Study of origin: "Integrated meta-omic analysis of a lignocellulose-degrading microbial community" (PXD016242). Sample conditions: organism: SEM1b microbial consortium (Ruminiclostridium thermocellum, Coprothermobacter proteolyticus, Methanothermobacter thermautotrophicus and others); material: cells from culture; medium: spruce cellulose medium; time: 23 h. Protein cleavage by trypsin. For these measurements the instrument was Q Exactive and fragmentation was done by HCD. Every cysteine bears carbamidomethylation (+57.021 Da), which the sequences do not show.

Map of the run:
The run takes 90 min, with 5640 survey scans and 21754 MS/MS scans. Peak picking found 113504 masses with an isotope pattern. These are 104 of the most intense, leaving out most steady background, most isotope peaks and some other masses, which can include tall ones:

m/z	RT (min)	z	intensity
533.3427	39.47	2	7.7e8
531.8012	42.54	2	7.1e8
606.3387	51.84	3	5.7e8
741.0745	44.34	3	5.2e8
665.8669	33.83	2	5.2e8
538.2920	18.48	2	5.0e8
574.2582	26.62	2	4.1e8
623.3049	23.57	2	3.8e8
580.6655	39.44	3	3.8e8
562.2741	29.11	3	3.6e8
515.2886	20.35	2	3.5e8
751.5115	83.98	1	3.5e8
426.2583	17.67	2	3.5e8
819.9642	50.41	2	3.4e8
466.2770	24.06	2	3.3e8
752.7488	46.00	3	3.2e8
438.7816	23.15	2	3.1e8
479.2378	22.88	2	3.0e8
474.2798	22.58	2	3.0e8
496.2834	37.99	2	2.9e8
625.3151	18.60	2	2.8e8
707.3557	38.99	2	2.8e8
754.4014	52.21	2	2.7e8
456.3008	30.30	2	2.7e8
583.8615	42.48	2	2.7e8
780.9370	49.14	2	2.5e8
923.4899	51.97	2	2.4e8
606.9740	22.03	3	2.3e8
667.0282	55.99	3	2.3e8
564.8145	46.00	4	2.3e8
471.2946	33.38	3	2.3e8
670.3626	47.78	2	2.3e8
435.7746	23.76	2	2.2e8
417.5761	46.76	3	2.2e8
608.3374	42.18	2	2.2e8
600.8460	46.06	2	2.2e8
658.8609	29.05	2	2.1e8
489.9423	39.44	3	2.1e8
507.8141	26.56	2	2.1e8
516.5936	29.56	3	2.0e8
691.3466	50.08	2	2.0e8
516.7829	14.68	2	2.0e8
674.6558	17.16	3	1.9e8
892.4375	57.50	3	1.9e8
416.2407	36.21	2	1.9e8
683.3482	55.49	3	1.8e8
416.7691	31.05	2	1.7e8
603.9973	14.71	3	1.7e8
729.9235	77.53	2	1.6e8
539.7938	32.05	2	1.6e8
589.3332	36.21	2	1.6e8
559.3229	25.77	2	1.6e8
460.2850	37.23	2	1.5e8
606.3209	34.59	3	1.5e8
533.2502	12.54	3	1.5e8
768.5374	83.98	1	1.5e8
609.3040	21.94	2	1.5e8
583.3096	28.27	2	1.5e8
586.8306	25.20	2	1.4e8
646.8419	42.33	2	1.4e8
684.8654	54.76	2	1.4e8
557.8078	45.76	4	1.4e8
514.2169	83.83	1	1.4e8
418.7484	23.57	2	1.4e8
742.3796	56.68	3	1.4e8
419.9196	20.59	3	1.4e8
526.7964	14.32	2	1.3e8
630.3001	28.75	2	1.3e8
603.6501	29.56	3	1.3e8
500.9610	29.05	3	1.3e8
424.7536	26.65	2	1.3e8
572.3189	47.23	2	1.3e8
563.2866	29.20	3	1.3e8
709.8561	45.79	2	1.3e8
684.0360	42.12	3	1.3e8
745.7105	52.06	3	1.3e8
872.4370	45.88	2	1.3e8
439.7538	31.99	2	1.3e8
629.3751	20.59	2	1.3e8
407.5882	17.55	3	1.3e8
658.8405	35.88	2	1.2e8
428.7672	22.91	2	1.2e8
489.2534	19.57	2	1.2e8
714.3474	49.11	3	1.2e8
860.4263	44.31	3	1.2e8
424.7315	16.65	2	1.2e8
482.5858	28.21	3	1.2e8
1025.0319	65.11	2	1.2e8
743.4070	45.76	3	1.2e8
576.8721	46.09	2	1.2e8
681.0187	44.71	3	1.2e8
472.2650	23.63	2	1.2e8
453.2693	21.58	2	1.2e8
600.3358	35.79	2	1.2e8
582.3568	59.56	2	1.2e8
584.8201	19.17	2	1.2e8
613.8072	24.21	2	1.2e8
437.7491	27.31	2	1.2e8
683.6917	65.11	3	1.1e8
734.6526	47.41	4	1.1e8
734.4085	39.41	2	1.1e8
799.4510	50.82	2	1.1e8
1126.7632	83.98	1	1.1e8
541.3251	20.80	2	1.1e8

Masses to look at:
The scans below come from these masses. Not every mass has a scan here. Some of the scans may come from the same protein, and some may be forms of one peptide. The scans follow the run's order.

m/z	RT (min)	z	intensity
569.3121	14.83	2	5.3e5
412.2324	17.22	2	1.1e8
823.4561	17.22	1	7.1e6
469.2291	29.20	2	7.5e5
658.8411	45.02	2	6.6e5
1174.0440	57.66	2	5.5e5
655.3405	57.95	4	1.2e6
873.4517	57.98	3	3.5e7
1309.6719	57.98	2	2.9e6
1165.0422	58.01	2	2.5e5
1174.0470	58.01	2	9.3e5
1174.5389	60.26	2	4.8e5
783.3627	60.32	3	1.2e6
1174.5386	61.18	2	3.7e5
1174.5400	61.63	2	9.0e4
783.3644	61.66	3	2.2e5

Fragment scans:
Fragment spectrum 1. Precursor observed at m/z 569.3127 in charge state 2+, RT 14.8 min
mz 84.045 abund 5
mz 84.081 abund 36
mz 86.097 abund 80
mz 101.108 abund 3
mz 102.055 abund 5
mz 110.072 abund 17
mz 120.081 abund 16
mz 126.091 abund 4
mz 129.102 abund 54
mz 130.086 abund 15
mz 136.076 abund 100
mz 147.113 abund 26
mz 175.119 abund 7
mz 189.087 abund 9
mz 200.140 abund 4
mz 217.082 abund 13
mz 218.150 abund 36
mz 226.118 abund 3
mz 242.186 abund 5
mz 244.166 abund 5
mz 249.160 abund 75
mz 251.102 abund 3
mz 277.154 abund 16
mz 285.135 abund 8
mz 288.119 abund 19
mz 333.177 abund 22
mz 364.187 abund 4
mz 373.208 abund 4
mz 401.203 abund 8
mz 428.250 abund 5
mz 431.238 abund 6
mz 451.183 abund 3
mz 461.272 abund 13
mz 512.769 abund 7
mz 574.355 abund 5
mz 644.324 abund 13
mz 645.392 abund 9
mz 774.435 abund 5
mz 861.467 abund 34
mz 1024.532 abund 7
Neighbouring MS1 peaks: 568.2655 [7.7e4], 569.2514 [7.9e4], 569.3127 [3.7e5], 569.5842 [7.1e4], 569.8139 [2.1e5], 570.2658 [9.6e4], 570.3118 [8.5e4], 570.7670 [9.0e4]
Fragment assignments:
84.05: immonium E-18
84.08: immonium K-17
86.10: immonium L/I
101.11: immonium K
102.06: immonium E
129.10: y1-18
130.09: y1-17
136.08: immonium Y
147.11: y1
189.09: int(SE-28)
200.14: y2-18
217.08: int(SE)
218.15: y2
242.19: int(IK)
249.16: a2
251.10: int(YS)
277.15: b2
288.12: int(SEA)
333.18: y3
364.19: b3
401.20: int(SEAI)
428.25: int(AIKN(deam))
431.24: y8(2+)
451.18: int(YSEA)
461.27: y4
512.77: y9(2+)
574.36: y5
645.39: y6
774.44: y7
861.47: y8
1024.53: y9
First choice: LYSEAIKN(deam)AK
Confidence: 0.99
Alternatives: n/a

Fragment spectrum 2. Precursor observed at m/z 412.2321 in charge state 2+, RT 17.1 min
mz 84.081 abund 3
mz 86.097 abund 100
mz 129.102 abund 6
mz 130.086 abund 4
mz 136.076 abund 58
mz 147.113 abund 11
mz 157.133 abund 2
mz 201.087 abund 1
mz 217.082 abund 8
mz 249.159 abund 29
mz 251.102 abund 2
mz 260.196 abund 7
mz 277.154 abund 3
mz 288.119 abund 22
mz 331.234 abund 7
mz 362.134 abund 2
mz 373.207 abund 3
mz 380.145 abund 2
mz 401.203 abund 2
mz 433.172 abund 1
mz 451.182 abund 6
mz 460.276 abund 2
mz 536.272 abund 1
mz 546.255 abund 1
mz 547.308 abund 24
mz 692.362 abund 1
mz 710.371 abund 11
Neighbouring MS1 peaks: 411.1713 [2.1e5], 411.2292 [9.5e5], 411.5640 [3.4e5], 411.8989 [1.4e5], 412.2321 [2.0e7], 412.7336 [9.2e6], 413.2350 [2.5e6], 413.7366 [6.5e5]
Compared with scan 1, this peptide measures about 314.16 Da lighter. The peaks in common include scan 1's b2 and y1. Shifted by that mass: scan 1's y5 to 260.20 (y2 here), y6 to 331.23 (y3 here), y7 to 460.28 (y4 here), y8 to 547.31 (y5 here), y9 to 710.37 (y6 here).
Fragment assignments:
84.08: immonium K-17
86.10: immonium L/I
129.10: y1-18
130.09: y1-17
136.08: immonium Y
147.11: y1
201.09: int(EA)
217.08: int(SE)
249.16: a2
251.10: int(YS)
260.20: y2
277.15: b2
288.12: int(SEA)
331.23: y3
362.13: int(YSE-18)
380.15: int(YSE)
401.20: int(SEAI)
451.18: int(YSEA)
460.28: y4
546.26: b5-18
547.31: y5
692.36: y6-18
710.37: y6
First choice: LYSEAIK
Confidence: 0.99
Alternatives: n/a

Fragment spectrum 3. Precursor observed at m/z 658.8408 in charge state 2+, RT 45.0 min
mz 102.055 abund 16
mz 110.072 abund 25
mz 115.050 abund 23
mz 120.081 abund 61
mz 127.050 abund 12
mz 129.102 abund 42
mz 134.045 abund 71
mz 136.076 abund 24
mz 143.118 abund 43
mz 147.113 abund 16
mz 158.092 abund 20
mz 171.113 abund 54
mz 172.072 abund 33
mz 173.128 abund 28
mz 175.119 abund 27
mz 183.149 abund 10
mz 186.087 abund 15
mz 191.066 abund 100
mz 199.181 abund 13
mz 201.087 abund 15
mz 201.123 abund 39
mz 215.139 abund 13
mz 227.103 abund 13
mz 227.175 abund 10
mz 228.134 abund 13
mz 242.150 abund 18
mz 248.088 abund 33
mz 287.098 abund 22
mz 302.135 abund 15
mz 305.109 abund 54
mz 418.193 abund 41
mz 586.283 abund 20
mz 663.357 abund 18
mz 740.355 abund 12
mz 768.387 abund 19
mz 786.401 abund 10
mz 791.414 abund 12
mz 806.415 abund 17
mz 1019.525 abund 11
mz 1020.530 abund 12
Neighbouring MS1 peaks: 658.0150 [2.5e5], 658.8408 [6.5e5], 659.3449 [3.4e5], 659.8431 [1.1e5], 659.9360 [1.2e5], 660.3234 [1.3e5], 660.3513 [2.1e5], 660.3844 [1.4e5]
Fragment assignments:
102.06: immonium E
115.05: int(GG)
134.05: y1
143.12: a2
171.11: b2
172.07: int(GGG)
173.13: int(IS-28)
191.07: y2
199.18: int(II-28)
201.09: int(AE)
201.12: int(IS)
227.18: int(II)
228.13: int(IGG)
242.15: b3
248.09: y3
287.10: y4-18
305.11: y4
418.19: y5
586.28: b7
768.39: b9-18
786.40: b9
First choice: AVAESGAISIIGGGD
Confidence: 0.99
Alternatives: n/a

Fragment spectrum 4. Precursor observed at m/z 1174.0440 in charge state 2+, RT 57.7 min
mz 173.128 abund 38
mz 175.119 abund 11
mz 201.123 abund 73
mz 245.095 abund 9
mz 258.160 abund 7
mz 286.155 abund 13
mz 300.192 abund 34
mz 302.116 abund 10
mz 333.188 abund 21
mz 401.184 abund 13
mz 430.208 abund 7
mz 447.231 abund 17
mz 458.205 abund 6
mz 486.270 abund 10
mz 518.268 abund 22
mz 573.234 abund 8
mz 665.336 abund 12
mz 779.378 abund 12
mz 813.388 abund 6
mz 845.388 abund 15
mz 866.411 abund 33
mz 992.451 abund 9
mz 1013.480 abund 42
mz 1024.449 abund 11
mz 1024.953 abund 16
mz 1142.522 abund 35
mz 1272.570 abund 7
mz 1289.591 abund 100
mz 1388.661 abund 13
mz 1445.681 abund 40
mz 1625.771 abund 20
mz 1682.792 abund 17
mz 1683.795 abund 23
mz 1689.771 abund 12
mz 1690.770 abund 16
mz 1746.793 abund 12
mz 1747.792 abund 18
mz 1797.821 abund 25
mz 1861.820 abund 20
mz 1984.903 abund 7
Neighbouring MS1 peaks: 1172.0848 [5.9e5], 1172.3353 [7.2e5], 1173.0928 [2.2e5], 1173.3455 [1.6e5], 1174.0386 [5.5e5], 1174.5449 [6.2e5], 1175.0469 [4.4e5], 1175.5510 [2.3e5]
Fragment assignments:
173.13: a2
175.12: y1
201.12: b2
245.10: int(PM(ox))
258.16: int(VW-28)
286.16: int(VW)
300.19: b3
302.12: int(WN(deam))
333.19: y3
401.18: int(VWN(deam))
430.21: y4-17
447.23: y4
458.21: int(VWN(deam)G)
486.27: b4
518.27: y5
665.34: y6
779.38: y7
813.39: y15-64(2+)
845.39: y15(2+)
866.41: y8
992.45: y18-64(2+)
1013.48: y9
1024.45: y18(2+)
1024.95: y18(2+)+i
1142.52: y10
1272.57: y11-17
1289.59: y11
1388.66: y12
1445.68: y13
1625.77: y15-64
1682.79: y16-64
1683.80: y16-64+i
1689.77: y15
1690.77: y15+i
1746.79: y16
1747.79: y16+i
1797.82: y17-64
1861.82: y17
First choice: TVVWN(deam)GPM(ox)GVFEFSNFANGTR
Confidence: 0.95
Alternatives: n/a

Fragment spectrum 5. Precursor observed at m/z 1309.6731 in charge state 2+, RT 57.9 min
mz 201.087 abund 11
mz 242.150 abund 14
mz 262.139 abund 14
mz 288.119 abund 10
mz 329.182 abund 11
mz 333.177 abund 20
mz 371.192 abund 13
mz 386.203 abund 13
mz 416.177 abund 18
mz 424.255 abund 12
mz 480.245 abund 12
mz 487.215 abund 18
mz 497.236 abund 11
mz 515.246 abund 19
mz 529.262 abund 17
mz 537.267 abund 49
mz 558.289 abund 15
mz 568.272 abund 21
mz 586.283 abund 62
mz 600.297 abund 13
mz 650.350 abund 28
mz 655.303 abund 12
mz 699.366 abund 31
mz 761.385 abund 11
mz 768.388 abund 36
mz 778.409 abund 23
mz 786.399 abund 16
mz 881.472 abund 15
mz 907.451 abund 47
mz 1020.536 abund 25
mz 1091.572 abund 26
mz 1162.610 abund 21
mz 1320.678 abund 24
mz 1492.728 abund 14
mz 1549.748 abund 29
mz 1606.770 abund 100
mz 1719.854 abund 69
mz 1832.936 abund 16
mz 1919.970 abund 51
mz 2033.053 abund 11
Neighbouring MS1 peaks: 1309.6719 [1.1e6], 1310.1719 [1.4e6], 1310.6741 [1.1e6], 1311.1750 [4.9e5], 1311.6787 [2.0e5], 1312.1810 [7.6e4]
Compared with scan 3, this peptide measures about 1301.66 Da heavier. The peaks in common include that scan's b3, b7 and b9. Shifted by that mass: scan 3's y2 to 1492.73 (y15 here), y3 to 1549.75 (y16 here), y4 to 1606.77 (y17 here), y5 to 1719.85 (y18 here).
Fragment assignments:
201.09: int(AE)
242.15: b3
262.14: y2
288.12: int(AES)
329.18: int(SGAI)
333.18: y3
371.19: b4
480.25: y4
497.24: b6-18
515.25: b6
537.27: y5
558.29: a7
568.27: b7-18
586.28: b7
650.35: y6
699.37: b8
761.39: y7-17
768.39: b9-18
778.41: y7
786.40: b9
881.47: b10-18
907.45: y8
1020.54: y9
1091.57: y10
1162.61: y11
1320.68: y13
1492.73: y15
1549.75: y16
1606.77: y17
1719.85: y18
1832.94: y19
1919.97: y20
2033.05: y21
First choice: AVAESGAISIIGGGDSAAAIEQLGFADK
Confidence: 0.99
Alternatives: n/a

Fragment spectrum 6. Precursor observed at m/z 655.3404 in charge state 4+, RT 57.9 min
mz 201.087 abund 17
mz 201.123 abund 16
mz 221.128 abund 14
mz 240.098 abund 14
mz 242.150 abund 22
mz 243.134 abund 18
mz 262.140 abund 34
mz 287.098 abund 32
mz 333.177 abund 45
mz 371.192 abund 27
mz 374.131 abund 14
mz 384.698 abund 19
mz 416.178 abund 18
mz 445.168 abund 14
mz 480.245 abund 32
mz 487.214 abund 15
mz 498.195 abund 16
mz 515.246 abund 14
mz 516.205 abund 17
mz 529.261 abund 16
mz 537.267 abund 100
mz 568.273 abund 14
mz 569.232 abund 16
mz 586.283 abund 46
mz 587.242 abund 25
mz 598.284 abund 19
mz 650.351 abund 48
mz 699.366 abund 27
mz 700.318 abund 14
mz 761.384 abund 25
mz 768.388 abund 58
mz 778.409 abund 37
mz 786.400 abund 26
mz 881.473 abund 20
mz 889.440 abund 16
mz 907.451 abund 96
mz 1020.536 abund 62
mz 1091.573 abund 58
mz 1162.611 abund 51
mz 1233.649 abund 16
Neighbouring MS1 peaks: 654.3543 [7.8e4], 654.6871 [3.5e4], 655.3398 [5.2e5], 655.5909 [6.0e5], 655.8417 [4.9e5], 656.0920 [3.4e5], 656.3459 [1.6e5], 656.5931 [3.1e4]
The same neutral mass as scan 5, at another charge and at about the same time. The peaks in common include scan 5's y4, y5, y6, y7, y8, y9, y10 and y11.
Fragment assignments:
201.09: int(AE)
201.12: int(IS)
242.15: b3
243.13: int(IE)
262.14: y2
287.10: int(GGGD)
333.18: y3
371.19: b4
480.25: y4
515.25: b6
537.27: y5
568.27: b7-18
586.28: b7
650.35: y6
699.37: b8
761.38: y7-17
768.39: b9-18
778.41: y7
786.40: b9
881.47: b10-18
889.44: y8-18
907.45: y8
1020.54: y9
1091.57: y10
1162.61: y11
1233.65: y12
First choice: AVAESGAISIIGGGDSAAAIEQLGFADK
Confidence: 0.99
Alternatives: n/a

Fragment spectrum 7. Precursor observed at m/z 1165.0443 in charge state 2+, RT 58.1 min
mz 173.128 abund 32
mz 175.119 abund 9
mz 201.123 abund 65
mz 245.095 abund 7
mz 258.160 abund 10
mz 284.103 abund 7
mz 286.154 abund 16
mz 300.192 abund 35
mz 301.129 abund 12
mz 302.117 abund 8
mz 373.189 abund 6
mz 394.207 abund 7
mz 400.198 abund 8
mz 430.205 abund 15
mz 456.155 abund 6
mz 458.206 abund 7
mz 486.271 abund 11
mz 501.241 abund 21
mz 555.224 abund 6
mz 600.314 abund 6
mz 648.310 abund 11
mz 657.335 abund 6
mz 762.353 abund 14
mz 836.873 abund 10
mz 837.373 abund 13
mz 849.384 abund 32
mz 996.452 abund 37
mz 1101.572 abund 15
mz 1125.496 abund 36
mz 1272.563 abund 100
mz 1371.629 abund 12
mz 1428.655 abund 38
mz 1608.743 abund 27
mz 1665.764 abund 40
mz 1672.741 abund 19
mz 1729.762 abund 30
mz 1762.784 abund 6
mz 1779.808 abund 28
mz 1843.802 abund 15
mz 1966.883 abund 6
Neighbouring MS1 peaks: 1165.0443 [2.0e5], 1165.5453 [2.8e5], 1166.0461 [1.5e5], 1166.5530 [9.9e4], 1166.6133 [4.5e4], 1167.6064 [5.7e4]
Compared with scan 4, this peptide measures about 18.00 Da lighter. The peaks in common include that scan's b2, b3, b4 and y1. Moved by the same mass: scan 4's y17 to 1843.80.
Fragment assignments:
173.13: a2
175.12: y1
201.12: b2
245.10: int(PM(ox))
258.16: int(VW-28)
286.15: int(VW)
300.19: b3
301.13: int(WN)
302.12: int(GPM(ox))
400.20: int(VWN)
430.21: y4
486.27: b4
501.24: y5
600.31: b5
648.31: y6
657.34: b6
762.35: y7
836.87: y15(2+)
837.37: y15(2+)+i
849.38: y8
996.45: y9
1125.50: y10
1272.56: y11
1371.63: y12
1428.66: y13
1608.74: y15-64
1665.76: y16-64
1672.74: y15
1729.76: y16
1779.81: y17-64
1843.80: y17
First choice: TVVWNGPM(ox)GVFEFSNFAN(-nh3)GTR
Confidence: 0.70
Alternatives: n/a

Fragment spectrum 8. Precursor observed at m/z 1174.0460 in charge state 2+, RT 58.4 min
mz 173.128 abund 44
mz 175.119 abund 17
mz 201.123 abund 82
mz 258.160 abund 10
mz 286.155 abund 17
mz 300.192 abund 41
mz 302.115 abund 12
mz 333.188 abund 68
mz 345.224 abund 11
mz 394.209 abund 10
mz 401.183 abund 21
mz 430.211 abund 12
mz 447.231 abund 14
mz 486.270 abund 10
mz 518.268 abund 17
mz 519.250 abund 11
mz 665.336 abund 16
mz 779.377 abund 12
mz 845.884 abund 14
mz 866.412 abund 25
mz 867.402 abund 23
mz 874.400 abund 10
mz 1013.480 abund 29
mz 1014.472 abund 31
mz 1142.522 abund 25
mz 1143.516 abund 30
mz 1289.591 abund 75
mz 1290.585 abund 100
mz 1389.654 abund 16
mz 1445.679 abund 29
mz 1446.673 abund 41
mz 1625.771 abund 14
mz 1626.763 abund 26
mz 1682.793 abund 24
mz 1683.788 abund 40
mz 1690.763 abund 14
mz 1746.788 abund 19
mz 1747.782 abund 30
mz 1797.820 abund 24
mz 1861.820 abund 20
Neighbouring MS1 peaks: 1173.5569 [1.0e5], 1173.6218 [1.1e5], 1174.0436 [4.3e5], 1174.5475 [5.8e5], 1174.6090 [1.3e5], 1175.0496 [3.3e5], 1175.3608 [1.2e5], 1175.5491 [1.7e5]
The same precursor as scan 4. A modification may sit on another residue here, which would move the fragments between the two sites. The peaks in common include scan 4's b3, b4, y1, y3, y4, y5, y6 and y17.
Fragment assignments:
173.13: a2
175.12: y1
201.12: b2
258.16: y2-18
286.16: int(VW)
300.19: b3
333.19: y3
430.21: y4-17
447.23: y4
486.27: b4
518.27: y5
665.34: y6
845.88: y15(2+)
867.40: y8
874.40: y16(2+)
1014.47: y9
1143.52: y10
1290.59: y11
1389.65: y12
1446.67: y13
1626.76: y15-64
1683.79: y16-64
1690.76: y15
1747.78: y16
1797.82: y17-64
1861.82: y17
First choice: TVVWNGPM(ox)GVFEFSN(deam)FANGTR
Confidence: 0.55
Alternatives: n/a

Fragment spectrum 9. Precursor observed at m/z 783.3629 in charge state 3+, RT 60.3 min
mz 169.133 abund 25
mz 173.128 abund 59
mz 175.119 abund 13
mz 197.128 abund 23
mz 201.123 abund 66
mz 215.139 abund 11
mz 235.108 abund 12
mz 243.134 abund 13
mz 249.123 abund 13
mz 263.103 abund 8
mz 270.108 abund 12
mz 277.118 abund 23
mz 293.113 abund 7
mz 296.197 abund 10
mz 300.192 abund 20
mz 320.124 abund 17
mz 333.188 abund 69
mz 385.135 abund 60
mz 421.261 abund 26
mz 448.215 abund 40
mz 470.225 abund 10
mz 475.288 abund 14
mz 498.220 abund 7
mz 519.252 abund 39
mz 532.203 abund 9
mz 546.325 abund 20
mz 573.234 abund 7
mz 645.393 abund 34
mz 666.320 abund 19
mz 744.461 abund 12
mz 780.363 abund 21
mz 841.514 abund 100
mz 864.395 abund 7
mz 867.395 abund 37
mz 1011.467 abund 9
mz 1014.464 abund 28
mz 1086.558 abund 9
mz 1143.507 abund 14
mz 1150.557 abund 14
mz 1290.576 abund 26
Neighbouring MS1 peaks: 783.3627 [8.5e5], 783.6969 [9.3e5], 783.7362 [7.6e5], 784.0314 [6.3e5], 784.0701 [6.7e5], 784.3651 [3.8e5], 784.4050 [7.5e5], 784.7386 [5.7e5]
Compared with scan 4, the neutral mass is about 0.99 Da heavier. Recurring here: scan 4's b2, b3, y1 and y3. Shifted by that mass: scan 4's y4 to 448.22, y5 to 519.25, y6 to 666.32, y7 to 780.36, y8 to 867.40.
Fragment assignments:
173.13: a2
175.12: y1
201.12: b2
235.11: int(FS)
249.12: int(FE-28)
270.11: int(N(deam)GP)
277.12: int(FE)
300.19: b3
333.19: y3
448.22: y4
519.25: y5
666.32: y6
780.36: y7
867.40: y8
1014.46: y9
1143.51: y10
1290.58: y11
First choice: TVVWN(deam)GPM(ox)GVFEFSNFAN(deam)GTR
Confidence: 0.80
Alternatives: TVVW(ox)N(deam)GPMGVFEFSNFAN(deam)GTR, probability 0.10

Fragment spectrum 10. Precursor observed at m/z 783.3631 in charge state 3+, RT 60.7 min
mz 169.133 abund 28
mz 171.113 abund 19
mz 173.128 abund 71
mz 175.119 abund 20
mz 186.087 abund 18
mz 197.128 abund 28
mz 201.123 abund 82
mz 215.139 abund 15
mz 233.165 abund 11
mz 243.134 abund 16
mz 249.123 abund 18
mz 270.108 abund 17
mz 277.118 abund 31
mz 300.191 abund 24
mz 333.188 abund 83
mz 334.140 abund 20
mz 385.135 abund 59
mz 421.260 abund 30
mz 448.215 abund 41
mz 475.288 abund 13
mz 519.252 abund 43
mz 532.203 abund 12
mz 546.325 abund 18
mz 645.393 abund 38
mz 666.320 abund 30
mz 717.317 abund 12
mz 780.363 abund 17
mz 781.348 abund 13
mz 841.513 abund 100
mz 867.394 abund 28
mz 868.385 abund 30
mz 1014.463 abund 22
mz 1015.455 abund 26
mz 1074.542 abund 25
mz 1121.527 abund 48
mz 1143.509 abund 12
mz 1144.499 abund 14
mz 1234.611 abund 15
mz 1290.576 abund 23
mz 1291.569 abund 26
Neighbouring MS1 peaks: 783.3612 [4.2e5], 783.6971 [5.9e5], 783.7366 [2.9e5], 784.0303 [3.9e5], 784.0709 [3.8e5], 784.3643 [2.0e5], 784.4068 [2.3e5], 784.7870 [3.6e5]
Against scan 4, this peptide measures about 0.99 Da heavier. Recurring here: that scan's b2, b3, y1 and y3. Moved by the same mass: scan 4's y4 to 448.22, y5 to 519.25, y6 to 666.32, y7 to 780.36, y8 to 867.39.
Fragment assignments:
173.13: a2
175.12: y1
201.12: b2
249.12: int(FE-28)
270.11: int(N(deam)GP)
277.12: int(FE)
300.19: b3
333.19: y3
334.14: int(FAN(deam))
448.22: y4
519.25: y5
666.32: y6
780.36: y7
867.39: y8
1014.46: y9
1143.51: y10
1290.58: y11
1291.57: y11+i
First choice: TVVWN(deam)GPM(ox)GVFEFSNFAN(deam)GTR
Confidence: 0.95
Alternatives: n/a

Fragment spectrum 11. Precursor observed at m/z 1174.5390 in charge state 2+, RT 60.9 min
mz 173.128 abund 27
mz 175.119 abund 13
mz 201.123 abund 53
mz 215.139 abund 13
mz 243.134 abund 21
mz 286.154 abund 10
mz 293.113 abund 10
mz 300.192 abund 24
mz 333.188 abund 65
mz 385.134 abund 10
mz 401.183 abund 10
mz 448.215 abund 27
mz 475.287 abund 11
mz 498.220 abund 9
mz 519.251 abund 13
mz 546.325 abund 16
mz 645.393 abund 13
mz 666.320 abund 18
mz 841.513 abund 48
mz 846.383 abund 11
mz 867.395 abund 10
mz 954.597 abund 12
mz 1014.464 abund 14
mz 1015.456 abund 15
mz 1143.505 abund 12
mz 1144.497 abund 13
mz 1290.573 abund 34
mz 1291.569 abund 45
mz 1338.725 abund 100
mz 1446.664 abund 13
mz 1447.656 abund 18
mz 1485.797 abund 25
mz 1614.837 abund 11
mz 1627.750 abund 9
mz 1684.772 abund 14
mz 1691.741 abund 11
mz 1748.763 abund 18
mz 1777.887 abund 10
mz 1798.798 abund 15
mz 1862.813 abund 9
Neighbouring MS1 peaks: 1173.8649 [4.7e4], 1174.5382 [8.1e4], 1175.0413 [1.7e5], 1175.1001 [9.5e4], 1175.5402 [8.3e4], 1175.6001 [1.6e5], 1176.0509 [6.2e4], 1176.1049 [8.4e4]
Fragment assignments:
173.13: a2
175.12: y1
201.12: b2
286.15: int(VW)
300.19: b3
333.19: y3
401.18: int(PM(ox)GV)
448.22: y4
519.25: y5
666.32: y6
846.38: y15(2+)
1015.46: y9
1144.50: y10
1291.57: y11
1447.66: y13
1627.75: y15-64
1684.77: y16-64
1691.74: y15
1748.76: y16
1798.80: y17-64
1862.81: y17
First choice: TVVWNGPM(ox)GVFEFSN(deam)FAN(deam)GTR
Confidence: 0.30
Alternatives: n/a

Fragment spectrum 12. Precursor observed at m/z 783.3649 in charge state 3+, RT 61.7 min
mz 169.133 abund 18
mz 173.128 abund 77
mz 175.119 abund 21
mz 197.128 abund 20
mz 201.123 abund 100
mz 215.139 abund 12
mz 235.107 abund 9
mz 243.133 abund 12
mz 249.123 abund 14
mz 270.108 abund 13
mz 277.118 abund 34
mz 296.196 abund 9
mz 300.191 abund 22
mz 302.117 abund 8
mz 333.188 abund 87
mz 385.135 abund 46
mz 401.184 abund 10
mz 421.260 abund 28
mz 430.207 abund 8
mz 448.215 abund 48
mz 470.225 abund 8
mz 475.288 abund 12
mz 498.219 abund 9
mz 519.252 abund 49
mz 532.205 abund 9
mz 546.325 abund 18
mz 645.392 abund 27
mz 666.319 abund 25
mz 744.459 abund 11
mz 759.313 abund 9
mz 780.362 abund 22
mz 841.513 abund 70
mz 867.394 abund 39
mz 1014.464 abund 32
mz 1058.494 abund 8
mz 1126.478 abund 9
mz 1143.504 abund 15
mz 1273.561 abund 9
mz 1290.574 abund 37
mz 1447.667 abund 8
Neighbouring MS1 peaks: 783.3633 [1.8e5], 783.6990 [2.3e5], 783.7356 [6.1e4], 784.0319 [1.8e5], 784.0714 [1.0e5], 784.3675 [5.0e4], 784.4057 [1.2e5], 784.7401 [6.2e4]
The same precursor as scan 10. The peaks in common include scan 10's y4, y5, y6, y7, y8, y9, y10 and y11.
Fragment assignments:
173.13: a2
175.12: y1
201.12: b2
235.11: int(FS)
249.12: int(FE-28)
270.11: int(N(deam)GP)
277.12: int(FE)
300.19: b3
302.12: int(GPM(ox))
333.19: y3
401.18: int(VWN(deam))
430.21: y4-18
448.22: y4
519.25: y5
666.32: y6
780.36: y7
867.39: y8
1014.46: y9
1058.49: b10
1126.48: y10-17
1143.50: y10
1290.57: y11
First choice: TVVWN(deam)GPM(ox)GVFEFSNFAN(deam)GTR
Confidence: 0.75
Alternatives: TVVW(ox)N(deam)GPMGVFEFSNFAN(deam)GTR, probability 0.10

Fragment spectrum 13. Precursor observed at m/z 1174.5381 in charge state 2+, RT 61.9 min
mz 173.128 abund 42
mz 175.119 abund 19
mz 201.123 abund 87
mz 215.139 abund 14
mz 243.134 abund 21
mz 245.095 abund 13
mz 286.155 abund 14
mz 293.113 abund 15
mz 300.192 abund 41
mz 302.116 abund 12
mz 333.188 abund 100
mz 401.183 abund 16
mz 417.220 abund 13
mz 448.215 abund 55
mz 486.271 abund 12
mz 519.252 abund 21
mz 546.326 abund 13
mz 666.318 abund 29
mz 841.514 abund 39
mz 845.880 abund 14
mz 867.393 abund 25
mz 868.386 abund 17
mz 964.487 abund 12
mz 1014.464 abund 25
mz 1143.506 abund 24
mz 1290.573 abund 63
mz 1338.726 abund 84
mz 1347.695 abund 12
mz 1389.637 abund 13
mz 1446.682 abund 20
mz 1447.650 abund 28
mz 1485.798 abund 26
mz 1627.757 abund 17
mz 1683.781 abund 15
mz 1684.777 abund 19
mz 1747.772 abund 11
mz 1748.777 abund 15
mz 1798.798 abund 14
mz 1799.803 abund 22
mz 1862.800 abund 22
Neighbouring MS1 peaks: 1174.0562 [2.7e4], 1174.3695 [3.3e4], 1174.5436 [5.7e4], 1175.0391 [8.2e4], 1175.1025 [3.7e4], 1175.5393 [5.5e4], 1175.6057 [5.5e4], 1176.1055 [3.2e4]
Same neutral mass as scan 10, in a different charge state. The peaks in common include that scan's y3, y4, y5, y6, y8, y9, y10 and y11.
Fragment assignments:
173.13: a2
175.12: y1
201.12: b2
245.10: int(PM(ox))
286.16: int(VW)
300.19: b3
302.12: int(WN(deam))
333.19: y3
401.18: int(VWN(deam))
448.22: y4
486.27: b4
519.25: y5
666.32: y6
845.88: y15(2+)
867.39: y8
1014.46: y9
1143.51: y10
1290.57: y11
1389.64: y12
1683.78: y16-64
1684.78: y16-64+i
1747.77: y16
1748.78: y16+i
1798.80: y17-64
1799.80: y17-64+i
1862.80: y17
First choice: TVVWN(deam)GPM(ox)GVFEFSNFAN(deam)GTR
Confidence: 0.98
Alternatives: n/a

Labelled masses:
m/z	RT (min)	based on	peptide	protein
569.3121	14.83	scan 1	LYSEAIKN(deam)AK	pgk
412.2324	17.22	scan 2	LYSEAIK	pgk
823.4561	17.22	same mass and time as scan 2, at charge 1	LYSEAIK	pgk
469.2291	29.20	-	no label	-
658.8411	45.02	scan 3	AVAESGAISIIGGGD	pgk
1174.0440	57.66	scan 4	TVVWN(deam)GPM(ox)GVFEFSNFANGTR	pgk
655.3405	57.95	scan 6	AVAESGAISIIGGGDSAAAIEQLGFADK	pgk
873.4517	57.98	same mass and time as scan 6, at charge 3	AVAESGAISIIGGGDSAAAIEQLGFADK	pgk
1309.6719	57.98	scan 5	AVAESGAISIIGGGDSAAAIEQLGFADK	pgk
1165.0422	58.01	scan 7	TVVWNGPM(ox)GVFEFSNFAN(-nh3)GTR (uncertain)	pgk, if the peptide is right
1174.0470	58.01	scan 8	TVVWNGPM(ox)GVFEFSN(deam)FANGTR (uncertain)	pgk, if the peptide is right
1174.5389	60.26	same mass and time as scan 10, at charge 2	TVVWN(deam)GPM(ox)GVFEFSNFAN(deam)GTR	pgk
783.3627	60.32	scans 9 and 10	TVVWN(deam)GPM(ox)GVFEFSNFAN(deam)GTR	pgk
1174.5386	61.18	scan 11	TVVWNGPM(ox)GVFEFSN(deam)FAN(deam)GTR (only a guess)	pgk, if the peptide is right
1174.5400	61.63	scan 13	TVVWN(deam)GPM(ox)GVFEFSNFAN(deam)GTR	pgk
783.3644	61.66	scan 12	TVVWN(deam)GPM(ox)GVFEFSNFAN(deam)GTR (site uncertain)	pgk

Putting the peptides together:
- Scans 1, 2, 3, 4, 5, 6, 9, 10, 12 and 13: 5 peptides of Phosphoglycerate kinase (pgk, A3DBQ0, Acetivibrio thermocellus). These scans cover residues 306-336 and 341-368 of its 397 residues. Scans 7, 8 and 11 may belong here too.